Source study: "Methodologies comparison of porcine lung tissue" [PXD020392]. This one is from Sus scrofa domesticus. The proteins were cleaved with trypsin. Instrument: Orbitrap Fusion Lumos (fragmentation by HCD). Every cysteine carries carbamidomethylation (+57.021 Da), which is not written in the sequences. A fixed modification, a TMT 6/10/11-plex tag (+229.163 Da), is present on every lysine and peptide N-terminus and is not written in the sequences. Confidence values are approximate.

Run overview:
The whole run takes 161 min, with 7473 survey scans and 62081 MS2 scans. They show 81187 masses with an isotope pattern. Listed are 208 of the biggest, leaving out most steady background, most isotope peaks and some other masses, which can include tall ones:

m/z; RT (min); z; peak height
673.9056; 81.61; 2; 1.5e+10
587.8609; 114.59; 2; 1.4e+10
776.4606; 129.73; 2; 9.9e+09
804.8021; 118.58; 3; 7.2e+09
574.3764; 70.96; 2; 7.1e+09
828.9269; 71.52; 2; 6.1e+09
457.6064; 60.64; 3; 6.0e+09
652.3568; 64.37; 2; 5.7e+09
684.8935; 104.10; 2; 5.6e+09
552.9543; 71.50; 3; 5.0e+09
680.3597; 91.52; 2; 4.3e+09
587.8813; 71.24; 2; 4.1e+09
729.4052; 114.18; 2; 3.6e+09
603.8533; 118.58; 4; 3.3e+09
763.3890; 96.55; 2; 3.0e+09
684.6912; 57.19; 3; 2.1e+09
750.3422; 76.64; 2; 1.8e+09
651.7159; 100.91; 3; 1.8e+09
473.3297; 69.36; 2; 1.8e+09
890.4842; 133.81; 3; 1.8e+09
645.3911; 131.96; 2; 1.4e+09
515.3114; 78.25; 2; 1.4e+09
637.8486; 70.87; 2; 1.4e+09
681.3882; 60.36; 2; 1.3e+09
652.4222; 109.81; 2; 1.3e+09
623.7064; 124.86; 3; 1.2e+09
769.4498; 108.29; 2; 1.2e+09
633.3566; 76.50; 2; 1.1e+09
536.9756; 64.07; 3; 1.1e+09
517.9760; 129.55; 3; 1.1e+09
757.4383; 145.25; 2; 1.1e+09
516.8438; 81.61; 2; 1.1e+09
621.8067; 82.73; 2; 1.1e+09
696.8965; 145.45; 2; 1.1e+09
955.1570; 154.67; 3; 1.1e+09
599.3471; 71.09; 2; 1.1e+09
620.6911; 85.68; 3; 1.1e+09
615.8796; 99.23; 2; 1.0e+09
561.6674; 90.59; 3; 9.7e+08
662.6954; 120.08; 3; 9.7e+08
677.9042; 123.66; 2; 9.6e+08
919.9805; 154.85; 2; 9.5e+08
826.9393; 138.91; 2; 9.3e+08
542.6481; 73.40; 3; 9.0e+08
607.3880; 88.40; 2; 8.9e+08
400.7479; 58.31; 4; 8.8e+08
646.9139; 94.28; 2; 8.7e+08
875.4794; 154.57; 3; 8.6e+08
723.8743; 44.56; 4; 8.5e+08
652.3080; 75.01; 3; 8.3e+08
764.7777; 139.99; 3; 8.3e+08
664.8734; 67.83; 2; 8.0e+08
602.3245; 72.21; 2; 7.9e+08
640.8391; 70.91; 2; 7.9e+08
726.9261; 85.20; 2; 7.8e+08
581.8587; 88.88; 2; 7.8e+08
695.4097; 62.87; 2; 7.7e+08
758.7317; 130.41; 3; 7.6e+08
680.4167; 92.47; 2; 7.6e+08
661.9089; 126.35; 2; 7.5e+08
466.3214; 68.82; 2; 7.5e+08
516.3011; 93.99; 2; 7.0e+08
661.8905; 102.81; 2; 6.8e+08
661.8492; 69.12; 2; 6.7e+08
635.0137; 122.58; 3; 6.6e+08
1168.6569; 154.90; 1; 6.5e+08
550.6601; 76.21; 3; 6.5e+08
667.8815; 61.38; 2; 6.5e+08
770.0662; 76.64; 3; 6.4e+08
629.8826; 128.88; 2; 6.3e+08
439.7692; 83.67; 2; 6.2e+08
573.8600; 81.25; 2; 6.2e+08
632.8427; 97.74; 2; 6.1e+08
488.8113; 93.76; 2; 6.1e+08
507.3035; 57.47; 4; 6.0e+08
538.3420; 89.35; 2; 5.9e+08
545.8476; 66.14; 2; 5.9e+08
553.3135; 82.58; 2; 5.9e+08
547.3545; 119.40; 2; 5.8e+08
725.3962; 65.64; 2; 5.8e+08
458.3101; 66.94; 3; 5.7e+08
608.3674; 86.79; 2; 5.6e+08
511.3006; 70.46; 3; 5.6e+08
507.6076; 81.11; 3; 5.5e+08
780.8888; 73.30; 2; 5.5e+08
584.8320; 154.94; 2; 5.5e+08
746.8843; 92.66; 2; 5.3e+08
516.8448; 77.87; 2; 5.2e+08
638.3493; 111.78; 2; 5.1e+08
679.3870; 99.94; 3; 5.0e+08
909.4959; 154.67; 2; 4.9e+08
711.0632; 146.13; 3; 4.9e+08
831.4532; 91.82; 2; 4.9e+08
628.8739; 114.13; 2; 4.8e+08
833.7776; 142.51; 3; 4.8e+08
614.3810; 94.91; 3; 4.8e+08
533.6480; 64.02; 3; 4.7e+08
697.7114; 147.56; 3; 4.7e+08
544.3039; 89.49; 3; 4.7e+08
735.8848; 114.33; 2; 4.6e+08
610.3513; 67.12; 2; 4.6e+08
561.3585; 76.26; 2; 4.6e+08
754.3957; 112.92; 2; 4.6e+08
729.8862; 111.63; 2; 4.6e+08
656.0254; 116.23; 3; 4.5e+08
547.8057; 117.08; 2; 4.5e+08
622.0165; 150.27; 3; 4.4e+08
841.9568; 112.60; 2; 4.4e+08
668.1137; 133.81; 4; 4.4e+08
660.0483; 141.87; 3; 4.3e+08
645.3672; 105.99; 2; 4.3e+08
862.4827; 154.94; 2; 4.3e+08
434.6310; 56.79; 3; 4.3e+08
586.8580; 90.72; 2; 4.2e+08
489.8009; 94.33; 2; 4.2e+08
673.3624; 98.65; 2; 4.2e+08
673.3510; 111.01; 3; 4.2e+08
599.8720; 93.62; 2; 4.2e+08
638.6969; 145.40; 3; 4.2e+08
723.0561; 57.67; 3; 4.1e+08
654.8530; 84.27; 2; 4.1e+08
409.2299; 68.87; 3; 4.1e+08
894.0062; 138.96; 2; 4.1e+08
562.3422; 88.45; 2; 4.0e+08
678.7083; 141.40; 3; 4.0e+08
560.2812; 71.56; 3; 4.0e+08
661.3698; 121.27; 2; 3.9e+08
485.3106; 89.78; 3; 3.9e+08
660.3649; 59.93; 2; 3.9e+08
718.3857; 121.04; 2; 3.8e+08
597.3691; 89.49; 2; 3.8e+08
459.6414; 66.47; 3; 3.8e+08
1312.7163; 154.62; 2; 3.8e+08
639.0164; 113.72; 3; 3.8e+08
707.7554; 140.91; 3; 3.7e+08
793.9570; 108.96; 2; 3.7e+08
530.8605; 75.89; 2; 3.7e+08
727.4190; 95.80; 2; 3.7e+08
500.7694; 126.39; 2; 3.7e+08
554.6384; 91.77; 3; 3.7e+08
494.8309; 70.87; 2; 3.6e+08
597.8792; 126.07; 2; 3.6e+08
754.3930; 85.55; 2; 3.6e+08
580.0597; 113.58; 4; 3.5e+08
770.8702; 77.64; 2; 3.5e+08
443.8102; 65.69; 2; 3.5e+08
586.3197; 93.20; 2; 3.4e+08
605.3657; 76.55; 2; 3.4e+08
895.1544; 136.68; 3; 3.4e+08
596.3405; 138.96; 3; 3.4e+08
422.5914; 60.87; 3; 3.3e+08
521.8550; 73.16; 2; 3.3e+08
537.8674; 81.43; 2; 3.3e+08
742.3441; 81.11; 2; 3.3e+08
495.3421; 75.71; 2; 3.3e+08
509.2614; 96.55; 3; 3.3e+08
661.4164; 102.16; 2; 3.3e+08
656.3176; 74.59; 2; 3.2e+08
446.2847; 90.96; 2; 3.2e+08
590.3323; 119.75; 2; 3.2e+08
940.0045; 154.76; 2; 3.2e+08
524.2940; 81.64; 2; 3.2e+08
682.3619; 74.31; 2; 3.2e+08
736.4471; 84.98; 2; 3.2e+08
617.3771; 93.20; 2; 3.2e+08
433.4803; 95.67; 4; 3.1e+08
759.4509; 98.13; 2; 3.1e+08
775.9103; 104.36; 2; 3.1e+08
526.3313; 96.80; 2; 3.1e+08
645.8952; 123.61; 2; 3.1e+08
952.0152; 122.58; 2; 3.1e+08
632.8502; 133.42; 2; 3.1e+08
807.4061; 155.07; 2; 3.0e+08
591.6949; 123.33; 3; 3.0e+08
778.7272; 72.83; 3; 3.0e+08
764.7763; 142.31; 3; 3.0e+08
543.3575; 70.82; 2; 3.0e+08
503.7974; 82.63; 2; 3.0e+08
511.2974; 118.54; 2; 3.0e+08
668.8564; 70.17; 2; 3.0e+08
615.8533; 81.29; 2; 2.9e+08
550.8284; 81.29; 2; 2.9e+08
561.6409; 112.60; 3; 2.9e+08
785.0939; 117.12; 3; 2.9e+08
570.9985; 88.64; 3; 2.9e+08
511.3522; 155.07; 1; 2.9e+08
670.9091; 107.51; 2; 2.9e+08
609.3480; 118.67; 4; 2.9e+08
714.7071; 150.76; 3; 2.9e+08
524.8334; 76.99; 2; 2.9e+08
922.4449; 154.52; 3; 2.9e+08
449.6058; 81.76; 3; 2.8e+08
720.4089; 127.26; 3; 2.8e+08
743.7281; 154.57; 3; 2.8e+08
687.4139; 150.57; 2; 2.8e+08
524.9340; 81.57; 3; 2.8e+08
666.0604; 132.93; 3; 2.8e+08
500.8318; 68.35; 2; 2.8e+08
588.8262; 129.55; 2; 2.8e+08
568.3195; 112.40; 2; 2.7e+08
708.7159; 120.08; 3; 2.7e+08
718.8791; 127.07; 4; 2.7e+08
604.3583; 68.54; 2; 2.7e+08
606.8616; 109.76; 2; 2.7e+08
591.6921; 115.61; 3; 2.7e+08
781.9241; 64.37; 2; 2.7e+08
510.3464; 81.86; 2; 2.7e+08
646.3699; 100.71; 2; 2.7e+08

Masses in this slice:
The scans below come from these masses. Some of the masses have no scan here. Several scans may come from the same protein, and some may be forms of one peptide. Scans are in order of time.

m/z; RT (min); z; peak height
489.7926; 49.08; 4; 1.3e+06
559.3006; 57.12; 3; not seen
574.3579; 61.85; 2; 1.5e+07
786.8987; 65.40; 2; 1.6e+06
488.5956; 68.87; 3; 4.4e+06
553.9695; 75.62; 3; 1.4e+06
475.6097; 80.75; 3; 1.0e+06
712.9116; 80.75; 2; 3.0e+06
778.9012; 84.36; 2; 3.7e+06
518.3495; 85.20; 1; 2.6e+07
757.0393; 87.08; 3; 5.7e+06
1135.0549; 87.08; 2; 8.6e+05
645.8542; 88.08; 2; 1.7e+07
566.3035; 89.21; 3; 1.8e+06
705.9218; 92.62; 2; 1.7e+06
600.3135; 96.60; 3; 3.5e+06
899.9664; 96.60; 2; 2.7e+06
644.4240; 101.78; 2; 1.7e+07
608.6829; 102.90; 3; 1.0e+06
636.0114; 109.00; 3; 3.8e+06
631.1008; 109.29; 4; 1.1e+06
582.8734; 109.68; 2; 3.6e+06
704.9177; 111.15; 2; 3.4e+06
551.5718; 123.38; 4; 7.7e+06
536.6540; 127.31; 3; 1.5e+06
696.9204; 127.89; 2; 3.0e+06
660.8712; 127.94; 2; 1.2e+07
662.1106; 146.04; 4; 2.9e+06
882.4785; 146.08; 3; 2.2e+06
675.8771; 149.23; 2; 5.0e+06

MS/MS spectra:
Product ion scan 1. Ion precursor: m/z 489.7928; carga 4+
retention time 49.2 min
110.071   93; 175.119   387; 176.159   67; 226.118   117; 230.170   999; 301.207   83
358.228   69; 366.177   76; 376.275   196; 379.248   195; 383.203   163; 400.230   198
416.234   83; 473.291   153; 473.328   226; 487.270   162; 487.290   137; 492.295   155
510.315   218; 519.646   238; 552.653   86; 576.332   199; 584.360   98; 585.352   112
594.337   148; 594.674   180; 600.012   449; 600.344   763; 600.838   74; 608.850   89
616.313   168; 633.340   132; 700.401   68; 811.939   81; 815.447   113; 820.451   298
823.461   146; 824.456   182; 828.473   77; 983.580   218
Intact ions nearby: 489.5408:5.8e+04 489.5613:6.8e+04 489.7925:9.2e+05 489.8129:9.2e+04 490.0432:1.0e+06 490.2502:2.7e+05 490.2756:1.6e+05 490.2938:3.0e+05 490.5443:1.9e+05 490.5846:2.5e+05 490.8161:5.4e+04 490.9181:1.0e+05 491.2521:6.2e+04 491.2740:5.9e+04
Fragment annotation: 175.119 (y1 +R); 400.230 (y3 +PQ); 379.248 (y4++ +K); 983.580 (y6 +PE); 492.295 (y6++); 828.473 (y10++); 552.653 (y10+++); 301.207 (b1 +A); 358.228 (b2 +G); 487.270 (b3 +E); 616.313 (b4 +E); 487.290 (b5++ +K); 519.646 (b8+++ +PEK); 383.203 (y3-NH3); 226.118 (int. PQ); 584.360 (int. EKP); 230.170 (cleaved tag)
Best candidate: AGEEKPEKPQR
Assignment confidence: 99%

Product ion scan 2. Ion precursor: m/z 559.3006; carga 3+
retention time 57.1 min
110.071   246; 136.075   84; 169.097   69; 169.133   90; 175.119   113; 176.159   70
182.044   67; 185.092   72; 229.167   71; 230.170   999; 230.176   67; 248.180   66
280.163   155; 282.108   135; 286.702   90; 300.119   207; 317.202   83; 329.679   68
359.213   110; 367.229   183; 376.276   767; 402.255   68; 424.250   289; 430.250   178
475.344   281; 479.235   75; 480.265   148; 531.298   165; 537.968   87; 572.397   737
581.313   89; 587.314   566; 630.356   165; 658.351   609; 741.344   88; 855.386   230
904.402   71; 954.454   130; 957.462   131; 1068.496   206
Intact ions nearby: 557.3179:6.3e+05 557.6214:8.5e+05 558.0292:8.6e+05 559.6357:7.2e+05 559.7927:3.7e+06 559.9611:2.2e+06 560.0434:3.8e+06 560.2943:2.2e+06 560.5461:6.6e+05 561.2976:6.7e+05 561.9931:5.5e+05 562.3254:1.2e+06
Fragment annotation: 376.276 (y1 +K); 475.344 (y2 +V); 572.397 (y3 +P); 286.702 (y3++); 367.229 (b1 +H); 424.250 (b2 +G); 587.314 (b3 +Y); 658.351 (b4 +A); 329.679 (b4++); 957.462 (b7 +PSD); 479.235 (b7++); 630.356 (a4); 537.968 (p-CH4SO+++); 169.097 (int. AP); 185.092 (int. PS); 282.108 (int. PSD-H2O); 300.119 (int. PSD); 110.071 (imm. H); 136.075 (imm. Y); 230.170 (cleaved tag)
Best candidate: HGYAPSDM(+15.99)PVK
Assignment confidence: 99%

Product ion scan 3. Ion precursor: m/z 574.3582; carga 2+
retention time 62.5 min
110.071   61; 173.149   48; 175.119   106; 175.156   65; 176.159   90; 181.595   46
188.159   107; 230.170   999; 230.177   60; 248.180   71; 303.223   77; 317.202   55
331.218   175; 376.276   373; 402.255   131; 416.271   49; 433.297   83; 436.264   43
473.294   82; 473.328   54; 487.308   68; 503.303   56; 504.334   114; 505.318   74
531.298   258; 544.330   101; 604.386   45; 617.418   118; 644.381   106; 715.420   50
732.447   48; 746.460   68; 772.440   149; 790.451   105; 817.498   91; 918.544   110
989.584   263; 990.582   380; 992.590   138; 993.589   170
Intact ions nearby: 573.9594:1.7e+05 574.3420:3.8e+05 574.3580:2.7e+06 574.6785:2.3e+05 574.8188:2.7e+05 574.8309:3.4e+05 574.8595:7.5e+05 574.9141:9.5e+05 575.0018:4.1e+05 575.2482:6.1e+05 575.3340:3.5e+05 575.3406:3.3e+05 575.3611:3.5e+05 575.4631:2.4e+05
Fragment annotation: 376.276 (y1 +K); 433.297 (y2 +G); 746.460 (y5 +AIE); 817.498 (y6 +A); 331.218 (b1 +T); 402.255 (b2 +A); 473.294 (b3 +A); 715.420 (b5 +IE); 772.440 (b6 +G); 416.271 (y2-NH3); 544.330 (y3-H2O); 303.223 (a1); 230.170 (cleaved tag)
Best candidate: TAAIEGK
Assignment confidence: 98%

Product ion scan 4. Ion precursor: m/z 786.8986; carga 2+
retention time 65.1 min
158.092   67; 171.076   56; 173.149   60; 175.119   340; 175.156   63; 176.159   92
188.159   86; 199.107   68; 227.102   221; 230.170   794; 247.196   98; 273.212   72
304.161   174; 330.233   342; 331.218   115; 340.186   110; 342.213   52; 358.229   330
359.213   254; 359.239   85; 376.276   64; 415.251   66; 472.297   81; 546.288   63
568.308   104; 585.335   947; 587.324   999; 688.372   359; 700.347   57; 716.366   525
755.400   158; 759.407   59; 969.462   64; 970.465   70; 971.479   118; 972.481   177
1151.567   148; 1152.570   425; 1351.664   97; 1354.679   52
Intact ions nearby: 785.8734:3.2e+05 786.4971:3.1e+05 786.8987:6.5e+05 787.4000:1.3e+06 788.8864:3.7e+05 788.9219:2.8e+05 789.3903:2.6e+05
Fragment annotation: 175.119 (y1 +R); 304.161 (y2 +E); 546.288 (y4 +LE); 971.479 (y9); 358.229 (b1 +Q); 158.092 (y1-NH3); 1151.567 (y11-CH4SO); 330.233 (a1); 230.170 (cleaved tag)
Best candidate: QPM(+15.99)PAAGELEER
Assignment confidence: 90%

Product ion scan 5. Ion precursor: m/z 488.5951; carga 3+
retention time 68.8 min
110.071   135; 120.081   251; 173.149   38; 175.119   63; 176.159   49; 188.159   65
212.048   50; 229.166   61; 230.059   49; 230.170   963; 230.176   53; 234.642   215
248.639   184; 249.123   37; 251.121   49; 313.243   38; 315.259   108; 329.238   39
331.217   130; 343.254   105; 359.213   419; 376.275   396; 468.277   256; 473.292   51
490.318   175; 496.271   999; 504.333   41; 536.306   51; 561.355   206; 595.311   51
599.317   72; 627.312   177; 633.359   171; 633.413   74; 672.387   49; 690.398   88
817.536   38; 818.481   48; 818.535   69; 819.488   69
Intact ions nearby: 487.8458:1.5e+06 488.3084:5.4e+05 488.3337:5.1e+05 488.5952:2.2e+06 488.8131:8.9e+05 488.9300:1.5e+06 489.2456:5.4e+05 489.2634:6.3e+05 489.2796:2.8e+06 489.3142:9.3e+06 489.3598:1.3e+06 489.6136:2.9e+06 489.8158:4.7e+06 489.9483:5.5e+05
Fragment annotation: 376.275 (y1 +K); 490.318 (y2 +N); 561.355 (y3 +A); 690.398 (y4 +E); 359.213 (b1 +E); 496.271 (b2 +H); 248.639 (b2++); 627.312 (b3 +M); 473.292 (y2-NH3); 672.387 (y4-H2O); 331.217 (a1); 468.277 (a2); 599.317 (a3); 110.071 (imm. H); 120.081 (imm. F); 230.170 (cleaved tag)
Best candidate: EHMFEANK
Assignment confidence: 99%

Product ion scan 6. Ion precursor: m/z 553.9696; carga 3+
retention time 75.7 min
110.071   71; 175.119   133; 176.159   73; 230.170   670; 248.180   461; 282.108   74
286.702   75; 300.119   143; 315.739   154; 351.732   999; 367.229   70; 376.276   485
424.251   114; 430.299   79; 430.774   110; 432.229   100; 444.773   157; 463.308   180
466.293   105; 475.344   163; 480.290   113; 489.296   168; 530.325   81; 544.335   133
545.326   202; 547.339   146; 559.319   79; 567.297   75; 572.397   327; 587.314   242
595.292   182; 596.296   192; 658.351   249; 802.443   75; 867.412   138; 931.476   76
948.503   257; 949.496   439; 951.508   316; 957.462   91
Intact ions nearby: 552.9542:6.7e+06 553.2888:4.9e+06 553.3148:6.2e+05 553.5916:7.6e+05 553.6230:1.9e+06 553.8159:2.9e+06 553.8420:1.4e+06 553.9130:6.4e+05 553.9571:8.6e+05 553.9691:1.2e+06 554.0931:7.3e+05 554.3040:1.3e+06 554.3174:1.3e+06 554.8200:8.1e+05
Compared with scan 2, this peptide measures about 15.99 Da lighter. Recurring here: that scan's b2, b3, b4, b7, y1, y2, y3 and y3++.
Fragment annotation: 376.276 (y1 +K); 475.344 (y2 +V); 572.397 (y3 +P); 286.702 (y3++); 367.229 (b1 +H); 424.251 (b2 +G); 587.314 (b3 +Y); 658.351 (b4 +A); 957.462 (b7 +PSD); 559.319 (a3); 282.108 (int. PSD-H2O); 300.119 (int. PSD); 110.071 (imm. H); 230.170 (cleaved tag)
Best candidate: HGYAPSDMPVK
Assignment confidence: 99%

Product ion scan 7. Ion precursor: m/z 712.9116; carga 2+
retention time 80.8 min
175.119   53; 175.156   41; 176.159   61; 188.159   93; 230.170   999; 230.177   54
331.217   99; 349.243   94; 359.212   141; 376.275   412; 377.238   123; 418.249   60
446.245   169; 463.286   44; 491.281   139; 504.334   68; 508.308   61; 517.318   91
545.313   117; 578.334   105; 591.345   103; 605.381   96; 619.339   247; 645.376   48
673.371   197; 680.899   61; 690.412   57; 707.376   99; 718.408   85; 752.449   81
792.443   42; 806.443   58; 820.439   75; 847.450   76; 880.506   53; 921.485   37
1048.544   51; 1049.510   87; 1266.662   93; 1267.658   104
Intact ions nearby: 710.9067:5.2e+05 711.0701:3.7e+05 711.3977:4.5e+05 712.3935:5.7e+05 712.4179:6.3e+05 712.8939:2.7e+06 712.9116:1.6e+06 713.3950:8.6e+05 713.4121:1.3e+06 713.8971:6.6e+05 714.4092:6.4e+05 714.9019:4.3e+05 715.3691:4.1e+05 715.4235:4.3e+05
Fragment annotation: 376.275 (y1 +K); 504.334 (y2 +Q); 605.381 (y3 +T); 752.449 (y4 +F); 880.506 (y5 +Q); 359.212 (b1 +E); 446.245 (b2 +S); 545.313 (b3 +V); 673.371 (b4 +Q); 820.439 (b5 +F); 921.485 (b6 +T); 331.217 (a1); 418.249 (a2); 517.318 (a3); 645.376 (a4); 792.443 (a5); 230.170 (cleaved tag)
Best candidate: ESVQFTQK
Assignment confidence: 99%
Apparently also in the isolation window: FNQVESDK/2 at m/z 712.89, with 491.281 (b2); 578.334 (y3); 619.339 (b3); 707.376 (y4); 718.408 (b4); 806.443 (y5); 847.450 (b5); 1048.544 (y7); 1049.510 (b7)

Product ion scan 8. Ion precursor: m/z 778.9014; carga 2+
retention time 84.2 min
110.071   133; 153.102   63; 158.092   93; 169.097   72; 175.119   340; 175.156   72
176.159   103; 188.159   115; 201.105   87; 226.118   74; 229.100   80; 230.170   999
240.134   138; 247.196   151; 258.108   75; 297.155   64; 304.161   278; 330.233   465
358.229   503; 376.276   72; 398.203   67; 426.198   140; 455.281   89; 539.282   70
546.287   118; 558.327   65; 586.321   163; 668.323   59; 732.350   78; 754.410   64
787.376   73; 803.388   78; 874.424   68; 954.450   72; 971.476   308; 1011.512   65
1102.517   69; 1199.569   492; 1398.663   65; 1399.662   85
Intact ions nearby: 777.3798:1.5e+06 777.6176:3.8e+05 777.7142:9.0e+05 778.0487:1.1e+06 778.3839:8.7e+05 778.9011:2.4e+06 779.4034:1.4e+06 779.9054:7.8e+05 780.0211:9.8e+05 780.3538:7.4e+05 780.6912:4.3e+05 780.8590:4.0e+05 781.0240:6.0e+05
Relative to scan 4, the neutral mass is about 15.99 Da lighter. Recurring here: that scan's b1, y1, y2, y4 and y9.
Fragment annotation: 175.119 (y1 +R); 304.161 (y2 +E); 546.287 (y4 +LE); 732.350 (y6 +GE); 803.388 (y7 +A); 874.424 (y8 +A); 971.476 (y9 +P); 1102.517 (y10 +M); 1199.569 (y11 +P); 358.229 (b1 +Q); 455.281 (b2 +P); 586.321 (b3 +M); 754.410 (b5 +PA); 1011.512 (b8 +AGE); 158.092 (y1-NH3); 954.450 (y9-NH3); 330.233 (a1); 558.327 (a3); 169.097 (int. PA); 201.105 (int. PM-CO); 229.100 (int. PM); 240.134 (int. PAA); 258.108 (int. AGE); 297.155 (int. PAAG); 426.198 (int. PAAGE); 539.282 (int. PAAGEL); 230.170 (cleaved tag)
Best candidate: QPMPAAGELEER
Assignment confidence: 99%

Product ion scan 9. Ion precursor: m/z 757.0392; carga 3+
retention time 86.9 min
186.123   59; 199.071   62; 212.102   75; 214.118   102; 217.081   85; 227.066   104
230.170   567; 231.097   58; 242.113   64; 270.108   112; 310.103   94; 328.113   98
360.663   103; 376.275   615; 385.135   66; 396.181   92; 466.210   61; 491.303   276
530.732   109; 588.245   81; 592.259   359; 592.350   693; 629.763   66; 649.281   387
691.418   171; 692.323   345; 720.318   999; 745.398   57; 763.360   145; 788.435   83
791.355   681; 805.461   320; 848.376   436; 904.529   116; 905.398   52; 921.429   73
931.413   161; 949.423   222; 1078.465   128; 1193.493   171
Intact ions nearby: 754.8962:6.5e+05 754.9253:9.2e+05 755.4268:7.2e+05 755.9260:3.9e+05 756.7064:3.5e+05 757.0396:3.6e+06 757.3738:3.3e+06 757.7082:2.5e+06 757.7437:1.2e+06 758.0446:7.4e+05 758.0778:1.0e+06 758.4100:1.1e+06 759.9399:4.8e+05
Fragment annotation: 376.275 (y1 +K); 491.303 (y2 +D); 592.350 (y3 +T); 691.418 (y4 +V); 805.461 (y5 +N); 904.529 (y6 +V); 592.259 (b3 +SCD); 649.281 (b4 +G); 720.318 (b5 +A); 791.355 (b6 +A); 848.376 (b7 +G); 949.423 (b8 +T); 1078.465 (b9 +E); 1193.493 (b10 +D); 788.435 (y5-NH3); 931.413 (b8-H2O); 692.323 (a5); 763.360 (a6); 921.429 (a8); 186.123 (int. VN-CO); 199.071 (int. DT-H2O); 214.118 (int. VN); 217.081 (int. DT); 231.097 (int. TE); 230.170 (cleaved tag)
Best candidate: SCDGAAGTEDTAVNVTDK
Assignment confidence: 99%

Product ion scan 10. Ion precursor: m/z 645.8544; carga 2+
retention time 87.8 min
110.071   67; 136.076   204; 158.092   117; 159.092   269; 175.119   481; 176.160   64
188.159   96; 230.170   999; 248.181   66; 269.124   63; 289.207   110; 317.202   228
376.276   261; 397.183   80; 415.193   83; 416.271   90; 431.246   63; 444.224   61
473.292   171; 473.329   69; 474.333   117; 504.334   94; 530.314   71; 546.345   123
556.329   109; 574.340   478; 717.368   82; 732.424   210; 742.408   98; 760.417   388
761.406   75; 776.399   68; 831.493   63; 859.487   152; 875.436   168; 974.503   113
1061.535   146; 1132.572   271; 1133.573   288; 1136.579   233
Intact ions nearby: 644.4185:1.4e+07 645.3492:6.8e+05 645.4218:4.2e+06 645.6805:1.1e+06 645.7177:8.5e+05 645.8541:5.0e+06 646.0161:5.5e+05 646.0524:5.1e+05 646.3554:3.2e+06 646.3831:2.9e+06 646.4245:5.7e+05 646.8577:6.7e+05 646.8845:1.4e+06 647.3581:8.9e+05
Fragment annotation: 175.119 (y1 +R); 717.368 (y5); 875.436 (y7 +GT); 974.503 (y8 +V); 317.202 (b1 +S); 416.271 (b2 +V); 473.292 (b3 +G); 574.340 (b4 +T); 760.417 (b5 +W); 859.487 (b6 +V); 158.092 (y1-NH3); 415.193 (y3-NH3); 556.329 (b4-H2O); 742.408 (b5-H2O); 289.207 (a1); 546.345 (a4); 732.424 (a5); 831.493 (a6); 444.224 (int. VGTW); 159.092 (imm. W); 230.170 (cleaved tag)
Best candidate: SVGTWVQER
Assignment confidence: 99%

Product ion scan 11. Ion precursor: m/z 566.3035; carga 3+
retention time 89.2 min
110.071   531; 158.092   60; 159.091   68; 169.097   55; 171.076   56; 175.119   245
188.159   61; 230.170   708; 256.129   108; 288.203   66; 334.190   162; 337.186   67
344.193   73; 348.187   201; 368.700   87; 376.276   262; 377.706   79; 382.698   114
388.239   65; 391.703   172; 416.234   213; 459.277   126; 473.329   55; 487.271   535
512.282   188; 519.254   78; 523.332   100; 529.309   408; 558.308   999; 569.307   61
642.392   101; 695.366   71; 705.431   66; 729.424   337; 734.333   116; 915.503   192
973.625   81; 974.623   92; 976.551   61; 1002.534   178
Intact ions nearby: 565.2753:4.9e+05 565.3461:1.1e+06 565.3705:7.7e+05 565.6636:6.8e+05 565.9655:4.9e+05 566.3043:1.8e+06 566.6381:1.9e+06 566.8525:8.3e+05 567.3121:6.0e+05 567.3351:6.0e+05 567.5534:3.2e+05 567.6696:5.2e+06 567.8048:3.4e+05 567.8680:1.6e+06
Fragment annotation: 175.119 (y1 +R); 529.309 (y5); 642.392 (y6 +L); 729.424 (y7 +S); 915.503 (y8 +W); 1002.534 (y9 +S); 416.234 (b2 +GE); 487.271 (b3 +A); 558.308 (b4 +A); 695.366 (b5 +H); 348.187 (b5++); 391.703 (b6++ +S); 158.092 (y1-NH3); 344.193 (y3-NH3); 512.282 (y5-NH3); 382.698 (b6-H2O++); 519.254 (b8-H2O++); 388.239 (a2); 459.277 (a3); 169.097 (int. PA); 256.129 (int. PAS); 110.071 (imm. H); 159.091 (imm. W); 230.170 (cleaved tag)
Best candidate: GEAAHSWSLPASVR
Assignment confidence: 99%

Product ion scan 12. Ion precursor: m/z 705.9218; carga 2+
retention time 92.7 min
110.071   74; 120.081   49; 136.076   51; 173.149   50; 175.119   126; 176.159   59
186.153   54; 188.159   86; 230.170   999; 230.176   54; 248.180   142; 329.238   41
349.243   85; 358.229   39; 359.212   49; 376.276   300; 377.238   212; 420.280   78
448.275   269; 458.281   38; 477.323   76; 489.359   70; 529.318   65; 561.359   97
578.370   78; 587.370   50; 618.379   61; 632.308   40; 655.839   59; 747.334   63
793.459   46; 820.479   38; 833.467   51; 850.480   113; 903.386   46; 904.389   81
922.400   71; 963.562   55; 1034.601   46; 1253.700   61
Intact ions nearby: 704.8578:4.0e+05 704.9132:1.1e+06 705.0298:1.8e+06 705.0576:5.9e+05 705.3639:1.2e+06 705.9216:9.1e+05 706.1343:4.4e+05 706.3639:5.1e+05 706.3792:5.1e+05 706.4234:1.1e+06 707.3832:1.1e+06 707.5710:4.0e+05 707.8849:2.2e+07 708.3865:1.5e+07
Fragment annotation: 376.276 (y1 +K); 477.323 (y2 +T); 578.370 (y3 +T); 793.459 (y5 +SQ); 850.480 (y6 +G); 963.562 (y7 +I); 1034.601 (y8 +A); 377.238 (b1 +F); 448.275 (b2 +A); 561.359 (b3 +I); 618.379 (b4 +G); 833.467 (b6 +SQ); 349.243 (a1); 420.280 (a2); 120.081 (imm. F); 230.170 (cleaved tag)
Best candidate: FAIGSQTTK
Assignment confidence: 99%

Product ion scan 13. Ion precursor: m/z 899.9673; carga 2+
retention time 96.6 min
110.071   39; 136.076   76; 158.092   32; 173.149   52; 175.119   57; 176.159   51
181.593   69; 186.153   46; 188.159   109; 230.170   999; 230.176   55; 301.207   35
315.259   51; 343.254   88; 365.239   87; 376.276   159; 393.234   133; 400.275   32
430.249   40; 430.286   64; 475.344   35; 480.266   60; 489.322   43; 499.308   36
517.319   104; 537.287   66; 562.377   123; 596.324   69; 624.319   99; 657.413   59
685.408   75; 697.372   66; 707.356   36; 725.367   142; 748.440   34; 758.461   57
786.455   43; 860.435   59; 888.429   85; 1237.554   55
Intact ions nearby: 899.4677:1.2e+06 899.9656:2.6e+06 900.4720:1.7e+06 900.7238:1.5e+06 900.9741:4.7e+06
Fragment annotation: 376.276 (y1 +K); 475.344 (y2 +V); 562.377 (y3 +S); 748.440 (y5 +AD); 393.234 (b1 +Y); 480.266 (b2 +S); 537.287 (b3 +G); 624.319 (b4 +S); 725.367 (b5 +T); 888.429 (b6 +Y); 1237.554 (b9 +YAD); 707.356 (b5-H2O); 365.239 (a1); 596.324 (a4); 697.372 (a5); 860.435 (a6); 136.076 (imm. Y); 230.170 (cleaved tag)
Best candidate: YSGSTYYADSVK
Assignment confidence: 99%

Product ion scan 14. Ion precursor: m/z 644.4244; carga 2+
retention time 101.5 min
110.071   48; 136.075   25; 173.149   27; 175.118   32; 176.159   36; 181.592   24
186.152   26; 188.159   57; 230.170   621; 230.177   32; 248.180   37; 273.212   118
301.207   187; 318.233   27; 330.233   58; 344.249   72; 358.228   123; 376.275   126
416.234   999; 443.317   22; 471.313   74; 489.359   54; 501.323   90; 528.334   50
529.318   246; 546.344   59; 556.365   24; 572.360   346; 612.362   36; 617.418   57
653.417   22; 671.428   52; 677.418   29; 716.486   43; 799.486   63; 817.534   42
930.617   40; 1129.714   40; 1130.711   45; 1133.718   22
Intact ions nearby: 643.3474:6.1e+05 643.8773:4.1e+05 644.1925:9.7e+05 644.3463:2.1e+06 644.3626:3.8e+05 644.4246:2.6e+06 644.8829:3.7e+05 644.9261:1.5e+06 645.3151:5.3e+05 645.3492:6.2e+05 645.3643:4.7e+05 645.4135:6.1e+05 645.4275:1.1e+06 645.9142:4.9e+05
Fragment annotation: 376.275 (y1 +K); 489.359 (y2 +L); 617.418 (y3 +Q); 716.486 (y4 +V); 817.534 (y5 +T); 930.617 (y6 +L); 358.228 (b1 +Q); 471.313 (b2 +L); 572.360 (b3 +T); 671.428 (b4 +V); 799.486 (b5 +Q); 653.417 (b4-H2O); 330.233 (a1); 443.317 (a2); 230.170 (cleaved tag)
Best candidate: QLTVQLK
Assignment confidence: 99%

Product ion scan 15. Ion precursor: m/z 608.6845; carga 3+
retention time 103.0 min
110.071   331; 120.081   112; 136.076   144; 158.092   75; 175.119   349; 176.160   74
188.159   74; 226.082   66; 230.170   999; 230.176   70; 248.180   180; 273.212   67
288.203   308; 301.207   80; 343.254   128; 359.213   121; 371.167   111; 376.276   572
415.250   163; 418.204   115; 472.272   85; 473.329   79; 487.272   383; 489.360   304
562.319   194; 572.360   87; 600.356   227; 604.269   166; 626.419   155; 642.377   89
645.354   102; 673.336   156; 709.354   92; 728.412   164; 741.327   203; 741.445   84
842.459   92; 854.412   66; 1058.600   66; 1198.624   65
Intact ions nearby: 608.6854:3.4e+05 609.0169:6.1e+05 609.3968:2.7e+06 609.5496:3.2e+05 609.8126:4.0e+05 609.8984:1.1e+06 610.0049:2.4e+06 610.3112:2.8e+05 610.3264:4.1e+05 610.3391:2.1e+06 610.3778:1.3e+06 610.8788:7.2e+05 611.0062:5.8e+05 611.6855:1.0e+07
Fragment annotation: 376.276 (y1 +K); 489.360 (y2 +L); 626.419 (y3 +H); 741.445 (y4 +D); 359.213 (b1 +E); 487.272 (b2 +Q); 600.356 (b3 +I); 728.412 (b4 +Q); 842.459 (b5 +N); 1198.624 (b8 +QLD); 572.360 (a3); 371.167 (int. QNQ); 110.071 (imm. H); 230.170 (cleaved tag)
Best candidate: EQIQNQLDHLK
Assignment confidence: 99%

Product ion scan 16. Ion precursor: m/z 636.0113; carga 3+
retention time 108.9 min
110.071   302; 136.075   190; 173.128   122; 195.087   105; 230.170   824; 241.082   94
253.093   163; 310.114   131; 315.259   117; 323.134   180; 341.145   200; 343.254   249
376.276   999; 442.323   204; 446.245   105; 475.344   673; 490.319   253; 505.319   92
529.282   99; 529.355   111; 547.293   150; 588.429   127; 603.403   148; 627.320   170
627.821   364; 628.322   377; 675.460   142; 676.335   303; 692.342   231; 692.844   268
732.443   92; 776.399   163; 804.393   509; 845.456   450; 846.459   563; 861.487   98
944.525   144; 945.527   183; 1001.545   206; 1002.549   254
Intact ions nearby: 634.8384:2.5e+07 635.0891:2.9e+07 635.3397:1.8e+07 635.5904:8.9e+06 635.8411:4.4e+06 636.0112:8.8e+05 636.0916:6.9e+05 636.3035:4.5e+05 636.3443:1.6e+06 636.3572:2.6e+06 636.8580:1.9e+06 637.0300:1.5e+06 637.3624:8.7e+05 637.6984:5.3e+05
Fragment annotation: 376.276 (y1 +K); 490.319 (y2 +N); 603.403 (y3 +L); 732.443 (y4 +E); 861.487 (y5 +E); 446.245 (b2 +SE); 547.293 (b3 +T); 676.335 (b4 +E); 804.393 (b5 +Q); 529.282 (b3-H2O); 776.399 (a5); 230.170 (cleaved tag)
Best candidate: SETEQLQEELNK
Assignment confidence: 99%
Apparently also in the isolation window: IVSSNDVGHDEYSTQSLVK/4 at m/z 634.84, with 442.323 (b2); 475.344 (y2); 529.355 (b3); 588.429 (y3); 675.460 (y4); 845.456 (b6); 944.525 (b7); 1001.545 (b8)

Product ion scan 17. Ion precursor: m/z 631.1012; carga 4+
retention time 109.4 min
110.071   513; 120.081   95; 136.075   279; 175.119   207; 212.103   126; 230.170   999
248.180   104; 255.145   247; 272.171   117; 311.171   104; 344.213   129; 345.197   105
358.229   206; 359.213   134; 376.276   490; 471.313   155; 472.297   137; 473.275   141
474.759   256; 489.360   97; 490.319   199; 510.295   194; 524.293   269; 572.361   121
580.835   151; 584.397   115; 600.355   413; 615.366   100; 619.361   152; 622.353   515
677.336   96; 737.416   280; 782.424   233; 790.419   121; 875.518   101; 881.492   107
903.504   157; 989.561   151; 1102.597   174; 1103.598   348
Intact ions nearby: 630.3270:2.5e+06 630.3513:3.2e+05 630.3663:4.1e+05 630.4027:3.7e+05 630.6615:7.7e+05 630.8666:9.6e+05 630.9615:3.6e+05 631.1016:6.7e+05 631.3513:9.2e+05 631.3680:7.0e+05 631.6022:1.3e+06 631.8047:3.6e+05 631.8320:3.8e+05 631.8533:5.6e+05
Fragment annotation: 376.276 (y1 +K); 490.319 (y2 +N); 619.361 (y3 +E); 782.424 (y4 +Y); 881.492 (y5 +V); 359.213 (b1 +E); 472.297 (b2 +I); 600.355 (b3 +Q); 737.416 (b4 +H); 474.759 (b6++ +PN); 524.293 (b7++ +V); 580.835 (b8++ +I); 622.353 (b9-H2O++); 572.361 (a3); 212.103 (int. PN); 311.171 (int. PNV); 110.071 (imm. H); 136.075 (imm. Y); 230.170 (cleaved tag)
Best candidate: EIQHPNVITLHEVYENK
Assignment confidence: 99%
Apparently also in the isolation window: QLLSFGNPR/2 at m/z 630.87, with 175.119 (y1); 272.171 (y2); 471.313 (b2); 584.397 (b3); 677.336 (y6); 790.419 (y7); 875.518 (b6); 903.504 (y8); 989.561 (b7)

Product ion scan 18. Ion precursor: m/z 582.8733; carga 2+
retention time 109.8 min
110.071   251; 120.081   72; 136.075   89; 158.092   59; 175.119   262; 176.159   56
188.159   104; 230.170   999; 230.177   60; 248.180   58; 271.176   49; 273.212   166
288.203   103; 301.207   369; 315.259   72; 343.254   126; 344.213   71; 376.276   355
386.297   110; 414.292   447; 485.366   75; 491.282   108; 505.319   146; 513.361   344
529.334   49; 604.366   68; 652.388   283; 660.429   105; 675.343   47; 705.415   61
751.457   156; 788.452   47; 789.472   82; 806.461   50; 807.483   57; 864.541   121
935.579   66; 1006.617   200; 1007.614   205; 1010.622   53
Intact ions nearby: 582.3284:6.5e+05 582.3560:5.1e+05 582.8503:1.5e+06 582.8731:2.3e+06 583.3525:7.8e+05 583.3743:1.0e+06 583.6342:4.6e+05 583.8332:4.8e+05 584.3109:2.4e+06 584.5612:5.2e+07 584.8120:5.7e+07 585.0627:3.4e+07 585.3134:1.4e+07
Fragment annotation: 175.119 (y1 +R); 288.203 (y2 +L); 652.388 (y5 +VQH); 864.541 (y7 +VL); 301.207 (b1 +A); 513.361 (b3 +VL); 158.092 (y1-NH3); 271.176 (y2-NH3); 273.212 (a1); 485.366 (a3); 110.071 (imm. H); 230.170 (cleaved tag)
Best candidate: AVLVQHLR
Assignment confidence: 30%
Runners-up: ALVVQHLR - 15%; other - 55%
The peaks leave doubt about the order of one residue pair.

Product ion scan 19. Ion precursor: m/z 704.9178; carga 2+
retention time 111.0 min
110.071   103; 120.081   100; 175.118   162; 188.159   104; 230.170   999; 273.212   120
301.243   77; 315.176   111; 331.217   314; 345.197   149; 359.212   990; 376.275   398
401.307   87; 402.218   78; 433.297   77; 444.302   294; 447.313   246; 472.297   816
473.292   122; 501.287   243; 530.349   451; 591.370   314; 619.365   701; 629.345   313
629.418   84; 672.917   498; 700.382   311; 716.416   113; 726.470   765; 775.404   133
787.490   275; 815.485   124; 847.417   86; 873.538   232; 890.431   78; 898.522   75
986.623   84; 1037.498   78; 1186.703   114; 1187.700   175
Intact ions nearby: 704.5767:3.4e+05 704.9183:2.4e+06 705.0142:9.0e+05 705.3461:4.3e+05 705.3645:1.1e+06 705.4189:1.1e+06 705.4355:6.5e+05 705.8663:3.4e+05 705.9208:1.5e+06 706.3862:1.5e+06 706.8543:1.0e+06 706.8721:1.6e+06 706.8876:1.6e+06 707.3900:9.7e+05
Fragment annotation: 376.275 (y1 +K); 447.313 (y2 +A); 359.212 (b1 +E); 472.297 (b2 +I); 619.365 (b3 +F); 716.416 (b4 +P); 815.485 (b5 +V); 530.349 (y3-CH4SO); 629.418 (y4-CH4SO); 726.470 (y5-CH4SO); 873.538 (y6-CH4SO); 986.623 (y7-CH4SO); 898.522 (b6-CH4SO); 331.217 (a1); 444.302 (a2); 591.370 (a3); 787.490 (a5); 672.917 (p-CH4SO++); 120.081 (imm. F); 230.170 (cleaved tag)
Best candidate: EIFPVM(+15.99)AK
Assignment confidence: 99%

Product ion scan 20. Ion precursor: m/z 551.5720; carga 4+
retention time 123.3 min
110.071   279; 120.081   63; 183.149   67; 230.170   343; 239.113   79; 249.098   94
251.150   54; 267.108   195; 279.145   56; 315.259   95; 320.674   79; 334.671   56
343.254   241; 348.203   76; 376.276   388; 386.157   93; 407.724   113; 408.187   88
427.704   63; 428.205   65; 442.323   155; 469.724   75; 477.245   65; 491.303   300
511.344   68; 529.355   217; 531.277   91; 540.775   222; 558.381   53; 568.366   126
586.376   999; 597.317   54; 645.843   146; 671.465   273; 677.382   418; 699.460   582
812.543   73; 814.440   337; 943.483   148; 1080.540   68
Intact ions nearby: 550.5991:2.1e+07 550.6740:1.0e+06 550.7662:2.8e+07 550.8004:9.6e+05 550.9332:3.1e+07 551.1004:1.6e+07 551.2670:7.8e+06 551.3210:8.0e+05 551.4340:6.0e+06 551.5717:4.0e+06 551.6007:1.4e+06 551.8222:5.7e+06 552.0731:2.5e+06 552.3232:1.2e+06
Fragment annotation: 376.276 (y1 +K); 491.303 (y2 +D); 677.382 (y3 +W); 814.440 (y4 +H); 407.724 (y4++); 943.483 (y5 +E); 1080.540 (y6 +H); 540.775 (y6++); 597.317 (y7++ +I); 645.843 (y8++ +P); 343.254 (b1 +I); 442.323 (b2 +V); 529.355 (b3 +S); 586.376 (b4 +G); 699.460 (b5 +I); 812.543 (b6 +I); 511.344 (b3-H2O); 568.366 (b4-H2O); 315.259 (a1); 558.381 (a4); 671.465 (a5); 239.113 (int. HE-CO); 249.098 (int. HE-H2O); 251.150 (int. IH); 267.108 (int. HE); 348.203 (int. PIH); 477.245 (int. PIHE); 110.071 (imm. H); 230.170 (cleaved tag)
Best candidate: IVSGIITPIHEHWDK
Assignment confidence: 99%

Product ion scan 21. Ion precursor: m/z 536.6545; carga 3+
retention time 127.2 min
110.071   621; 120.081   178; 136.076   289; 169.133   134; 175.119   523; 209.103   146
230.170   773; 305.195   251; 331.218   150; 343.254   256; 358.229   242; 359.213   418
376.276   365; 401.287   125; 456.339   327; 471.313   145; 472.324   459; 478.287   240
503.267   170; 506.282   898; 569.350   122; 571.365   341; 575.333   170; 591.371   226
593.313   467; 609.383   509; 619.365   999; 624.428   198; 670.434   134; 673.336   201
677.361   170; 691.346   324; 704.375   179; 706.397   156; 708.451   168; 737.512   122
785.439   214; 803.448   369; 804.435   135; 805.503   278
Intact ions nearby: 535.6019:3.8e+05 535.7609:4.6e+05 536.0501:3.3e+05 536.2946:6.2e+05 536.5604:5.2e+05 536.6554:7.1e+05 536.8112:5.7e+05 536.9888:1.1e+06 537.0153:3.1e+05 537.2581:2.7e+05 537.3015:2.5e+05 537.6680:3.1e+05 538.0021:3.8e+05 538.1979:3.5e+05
Fragment annotation: 175.119 (y1 +R); 401.287 (y3 +LL); 472.324 (y4 +A); 609.383 (y5 +H); 305.195 (y5++); 708.451 (y6 +V); 805.503 (y7 +P); 359.213 (b1 +E); 506.282 (b2 +F); 619.365 (b3 +L); 803.448 (b5 +PS); 785.439 (b5-H2O); 331.218 (a1); 478.287 (a2); 591.371 (a3); 209.103 (int. HA); 110.071 (imm. H); 120.081 (imm. F); 230.170 (cleaved tag)
Best candidate: EFLPSPVHALLR
Assignment confidence: 99%

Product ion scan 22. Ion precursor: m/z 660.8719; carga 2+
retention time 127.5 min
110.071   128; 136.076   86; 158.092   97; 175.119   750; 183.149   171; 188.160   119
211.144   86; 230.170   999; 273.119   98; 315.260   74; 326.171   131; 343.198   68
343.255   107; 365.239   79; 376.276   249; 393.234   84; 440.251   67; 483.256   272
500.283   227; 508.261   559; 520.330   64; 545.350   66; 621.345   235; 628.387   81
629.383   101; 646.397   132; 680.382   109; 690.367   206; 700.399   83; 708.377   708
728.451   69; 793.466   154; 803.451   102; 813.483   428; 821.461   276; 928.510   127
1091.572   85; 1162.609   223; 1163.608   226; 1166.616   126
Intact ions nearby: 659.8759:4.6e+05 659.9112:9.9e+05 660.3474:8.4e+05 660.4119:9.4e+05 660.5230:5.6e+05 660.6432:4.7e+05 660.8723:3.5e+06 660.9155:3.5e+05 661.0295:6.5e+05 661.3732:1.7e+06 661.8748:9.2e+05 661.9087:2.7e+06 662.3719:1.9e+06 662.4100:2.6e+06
Fragment annotation: 175.119 (y1 +R); 500.283 (y4 +PLD); 700.399 (y6 +SL); 813.483 (y7 +L); 928.510 (y8 +D); 393.234 (b1 +Y); 508.261 (b2 +D); 621.345 (b3 +L); 708.377 (b4 +S); 821.461 (b5 +L); 158.092 (y1-NH3); 273.119 (y2-NH3); 483.256 (y4-NH3); 690.367 (b4-H2O); 803.451 (b5-H2O); 365.239 (a1); 680.382 (a4); 793.466 (a5); 183.149 (int. LP-CO); 211.144 (int. LP); 326.171 (int. PLD); 136.076 (imm. Y); 230.170 (cleaved tag)
Best candidate: YDLSLPLDR
Assignment confidence: 99%

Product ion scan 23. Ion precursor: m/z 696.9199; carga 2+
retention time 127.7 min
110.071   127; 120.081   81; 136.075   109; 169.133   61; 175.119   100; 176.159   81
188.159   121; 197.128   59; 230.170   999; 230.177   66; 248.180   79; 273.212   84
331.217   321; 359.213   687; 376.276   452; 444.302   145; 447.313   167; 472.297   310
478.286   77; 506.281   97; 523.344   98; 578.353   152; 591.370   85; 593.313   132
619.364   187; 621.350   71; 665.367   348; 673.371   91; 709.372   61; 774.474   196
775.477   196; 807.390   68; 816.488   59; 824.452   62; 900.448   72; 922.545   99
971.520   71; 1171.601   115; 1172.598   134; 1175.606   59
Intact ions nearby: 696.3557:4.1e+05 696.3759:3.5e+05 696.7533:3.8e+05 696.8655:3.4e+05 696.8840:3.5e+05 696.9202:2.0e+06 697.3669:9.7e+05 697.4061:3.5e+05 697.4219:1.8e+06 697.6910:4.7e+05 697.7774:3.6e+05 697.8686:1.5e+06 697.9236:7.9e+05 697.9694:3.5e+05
Against scan 19, the neutral mass is about 16.00 Da lighter. Recurring here: that scan's b1, b2, b3, y1 and y2.
Fragment annotation: 376.276 (y1 +K); 447.313 (y2 +A); 578.353 (y3 +M); 774.474 (y5 +PV); 359.213 (b1 +E); 472.297 (b2 +I); 619.364 (b3 +F); 331.217 (a1); 444.302 (a2); 591.370 (a3); 169.133 (int. PV-CO); 197.128 (int. PV); 120.081 (imm. F); 230.170 (cleaved tag); 775.477 (y5 M+1)
Best candidate: EIFPVMAK
Assignment confidence: 99%

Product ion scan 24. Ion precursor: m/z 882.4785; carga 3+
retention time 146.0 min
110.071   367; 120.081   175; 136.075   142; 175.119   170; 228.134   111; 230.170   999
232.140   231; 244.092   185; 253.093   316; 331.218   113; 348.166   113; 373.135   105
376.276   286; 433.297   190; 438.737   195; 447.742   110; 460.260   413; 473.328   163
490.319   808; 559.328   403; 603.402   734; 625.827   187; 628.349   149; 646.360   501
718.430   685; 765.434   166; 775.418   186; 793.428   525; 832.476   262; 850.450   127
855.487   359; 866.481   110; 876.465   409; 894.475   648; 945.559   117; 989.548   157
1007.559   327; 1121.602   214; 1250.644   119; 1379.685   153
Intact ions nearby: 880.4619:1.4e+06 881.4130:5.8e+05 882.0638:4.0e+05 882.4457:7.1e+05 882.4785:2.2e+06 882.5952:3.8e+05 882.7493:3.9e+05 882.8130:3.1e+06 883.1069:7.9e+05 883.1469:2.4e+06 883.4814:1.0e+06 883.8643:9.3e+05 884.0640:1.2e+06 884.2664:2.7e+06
Fragment annotation: 376.276 (y1 +K); 433.297 (y2 +G); 490.319 (y3 +G); 603.402 (y4 +I); 718.430 (y5 +D); 855.487 (y6 +H); 331.218 (b1 +T); 460.260 (b2 +E); 559.328 (b3 +V); 646.360 (b4 +S); 793.428 (b5 +F); 894.475 (b6 +T); 1007.559 (b7 +L); 1121.602 (b8 +N); 1250.644 (b9 +E); 1379.685 (b10 +E); 628.349 (b4-H2O); 775.418 (b5-H2O); 989.548 (b7-H2O); 765.434 (a5); 866.481 (a6); 228.134 (int. LN); 244.092 (int. NE); 253.093 (int. HD); 373.135 (int. NEE); 110.071 (imm. H); 120.081 (imm. F); 230.170 (cleaved tag)
Best candidate: TEVSFTLNEELANIHDIGGK
Assignment confidence: 99%

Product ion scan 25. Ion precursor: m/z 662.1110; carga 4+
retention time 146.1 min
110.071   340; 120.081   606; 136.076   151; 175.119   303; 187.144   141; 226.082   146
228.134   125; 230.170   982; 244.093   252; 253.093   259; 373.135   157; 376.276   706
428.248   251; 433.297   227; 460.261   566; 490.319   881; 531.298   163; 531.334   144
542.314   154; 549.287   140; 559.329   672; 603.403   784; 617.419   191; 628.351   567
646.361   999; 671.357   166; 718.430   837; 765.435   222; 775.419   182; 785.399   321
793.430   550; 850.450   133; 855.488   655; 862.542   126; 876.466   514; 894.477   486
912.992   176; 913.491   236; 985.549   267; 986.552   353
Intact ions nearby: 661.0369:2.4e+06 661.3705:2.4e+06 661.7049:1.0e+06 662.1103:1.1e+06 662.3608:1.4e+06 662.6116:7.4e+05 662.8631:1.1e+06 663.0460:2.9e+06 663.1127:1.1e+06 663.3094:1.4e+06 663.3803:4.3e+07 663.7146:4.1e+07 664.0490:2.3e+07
The same neutral mass as scan 24, at another charge and at about the same time. Shared peaks include that scan's b5, b6, y1, y2, y3, y4, y5 and y6.
Fragment annotation: 376.276 (y1 +K); 433.297 (y2 +G); 490.319 (y3 +G); 603.403 (y4 +I); 718.430 (y5 +D); 855.488 (y6 +H); 428.248 (y6++); 460.261 (b2 +TE); 559.329 (b3 +V); 646.361 (b4 +S); 793.430 (b5 +F); 894.477 (b6 +T); 628.351 (b4-H2O); 775.419 (b5-H2O); 531.334 (a3); 765.435 (a5); 226.082 (int. NE-H2O); 228.134 (int. LN); 244.093 (int. NE); 253.093 (int. HD); 373.135 (int. NEE); 110.071 (imm. H); 120.081 (imm. F); 230.170 (cleaved tag)
Best candidate: TEVSFTLNEELANIHDIGGK
Assignment confidence: 99%

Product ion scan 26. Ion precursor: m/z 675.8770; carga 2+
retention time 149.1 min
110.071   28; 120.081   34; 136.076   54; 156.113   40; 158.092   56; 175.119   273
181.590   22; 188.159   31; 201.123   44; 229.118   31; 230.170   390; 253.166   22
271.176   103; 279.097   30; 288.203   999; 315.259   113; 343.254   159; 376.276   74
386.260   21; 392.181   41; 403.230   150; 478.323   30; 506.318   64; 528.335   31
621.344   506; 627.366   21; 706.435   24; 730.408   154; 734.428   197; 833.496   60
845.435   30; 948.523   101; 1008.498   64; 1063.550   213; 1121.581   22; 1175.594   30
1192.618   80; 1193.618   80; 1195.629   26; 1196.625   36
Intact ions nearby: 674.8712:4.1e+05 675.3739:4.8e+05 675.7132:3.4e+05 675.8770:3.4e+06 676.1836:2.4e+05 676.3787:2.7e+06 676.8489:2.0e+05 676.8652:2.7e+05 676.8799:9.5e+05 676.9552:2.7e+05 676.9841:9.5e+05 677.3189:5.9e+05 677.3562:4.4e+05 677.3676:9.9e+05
Fragment annotation: 175.119 (y1 +R); 288.203 (y2 +L); 403.230 (y3 +D); 730.408 (y6 +LVD); 845.435 (y7 +D); 1008.498 (y8 +Y); 343.254 (b1 +L); 506.318 (b2 +Y); 621.344 (b3 +D); 734.428 (b4 +L); 833.496 (b5 +V); 948.523 (b6 +D); 1063.550 (b7 +D); 158.092 (y1-NH3); 271.176 (y2-NH3); 315.259 (a1); 478.323 (a2); 706.435 (a4); 201.123 (int. DL-CO); 229.118 (int. DL); 279.097 (int. YD); 392.181 (int. YDL); 136.076 (imm. Y); 230.170 (cleaved tag)
Best candidate: LYDLVDDLR
Assignment confidence: 99%

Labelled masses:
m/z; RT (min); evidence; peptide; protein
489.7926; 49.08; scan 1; AGEEKPEKPQR; PEST proteolytic signal-containing nuclear protein (A0A4X1UXB1)
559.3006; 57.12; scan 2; HGYAPSDM(+15.99)PVK; GTF3C5
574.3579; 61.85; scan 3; TAAIEGK; Vascular endothelial growth factor receptor 1 (A0A480NJX7)
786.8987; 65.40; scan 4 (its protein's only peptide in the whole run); QPM(+15.99)PAAGELEER; FMNL1 (rests on one peptide)
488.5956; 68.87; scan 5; EHMFEANK; KANK2
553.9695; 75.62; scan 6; HGYAPSDMPVK; GTF3C5
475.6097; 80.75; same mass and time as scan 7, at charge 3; ESVQFTQK; Origin recognition complex subunit 3 (A0A8D0NM33)
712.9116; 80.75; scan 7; ESVQFTQK; Origin recognition complex subunit 3 (A0A8D0NM33)
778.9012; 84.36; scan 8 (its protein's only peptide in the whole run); QPMPAAGELEER; FMNL1 (rests on one peptide)
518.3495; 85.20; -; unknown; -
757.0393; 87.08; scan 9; SCDGAAGTEDTAVNVTDK; KANK2
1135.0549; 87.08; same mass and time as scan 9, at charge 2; SCDGAAGTEDTAVNVTDK; KANK2
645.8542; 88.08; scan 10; SVGTWVQER; KANK2
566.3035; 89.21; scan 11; GEAAHSWSLPASVR; Vascular endothelial growth factor receptor 1 (A0A480NJX7)
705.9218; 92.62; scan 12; FAIGSQTTK; PEST proteolytic signal-containing nuclear protein (A0A4X1UXB1)
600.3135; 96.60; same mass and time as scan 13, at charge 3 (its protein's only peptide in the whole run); YSGSTYYADSVK; Ig-like domain-containing protein (A0A8W4FMI6) (rests on one peptide)
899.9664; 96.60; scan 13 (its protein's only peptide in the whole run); YSGSTYYADSVK; Ig-like domain-containing protein (A0A8W4FMI6) (rests on one peptide)
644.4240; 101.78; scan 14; QLTVQLK; KANK2
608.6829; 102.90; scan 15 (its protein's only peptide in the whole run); EQIQNQLDHLK; TRIM27 (rests on one peptide)
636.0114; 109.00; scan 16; SETEQLQEELNK; Origin recognition complex subunit 3 (A0A8D0NM33)
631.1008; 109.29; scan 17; EIQHPNVITLHEVYENK; DAPK1
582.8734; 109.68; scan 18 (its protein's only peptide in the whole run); AVLVQHLR (only a guess); C2H2-type domain-containing protein (A0A4X1TSP1), if the peptide is right (rests on one peptide)
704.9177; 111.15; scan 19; EIFPVM(+15.99)AK; GMPPB
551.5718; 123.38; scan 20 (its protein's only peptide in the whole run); IVSGIITPIHEHWDK; PSMF1 (rests on one peptide)
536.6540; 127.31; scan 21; EFLPSPVHALLR; DAPK1
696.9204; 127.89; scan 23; EIFPVMAK; GMPPB
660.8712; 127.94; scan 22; YDLSLPLDR; D2HGDH
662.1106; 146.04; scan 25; TEVSFTLNEELANIHDIGGK; General transcription factor IIF subunit 2 (A0A481D5E5)
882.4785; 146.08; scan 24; TEVSFTLNEELANIHDIGGK; General transcription factor IIF subunit 2 (A0A481D5E5)
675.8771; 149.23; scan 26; LYDLVDDLR; D2HGDH

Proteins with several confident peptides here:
- Scans 1 and 12: 2 peptides of PEST proteolytic signal-containing nuclear protein (A0A4X1UXB1). These scans cover residues 27-37 and 94-102 of its 199 residues.
- Scans 3 and 11: 2 peptides of Vascular endothelial growth factor receptor 1 (A0A480NJX7). These scans cover residues 55-68 and 507-513 of its 1337 residues.
- Scans 5, 9, 10 and 14: 4 peptides of KN motif and ankyrin repeat domain-containing protein 2 (KANK2, A0A4X1VJ09). These scans cover residues 225-231, 266-274, 411-428 and 449-456 of its 948 residues.
- Scans 7 and 16: 2 peptides of Origin recognition complex subunit 3 (A0A8D0NM33). These scans cover residues 56-67 and 168-175 of its 758 residues.
- Scans 17 and 21: 2 peptides of Death-associated protein kinase 1 (DAPK1, A0A0B8RZM4). These scans cover residues 70-86 and 1352-1363 of its 1430 residues.
- Scans 22 and 26: 2 peptides of D-2-hydroxyglutarate dehydrogenase, mitochondrial (D2HGDH, A0A8D0W726). These scans cover residues 604-621 of its 723 residues.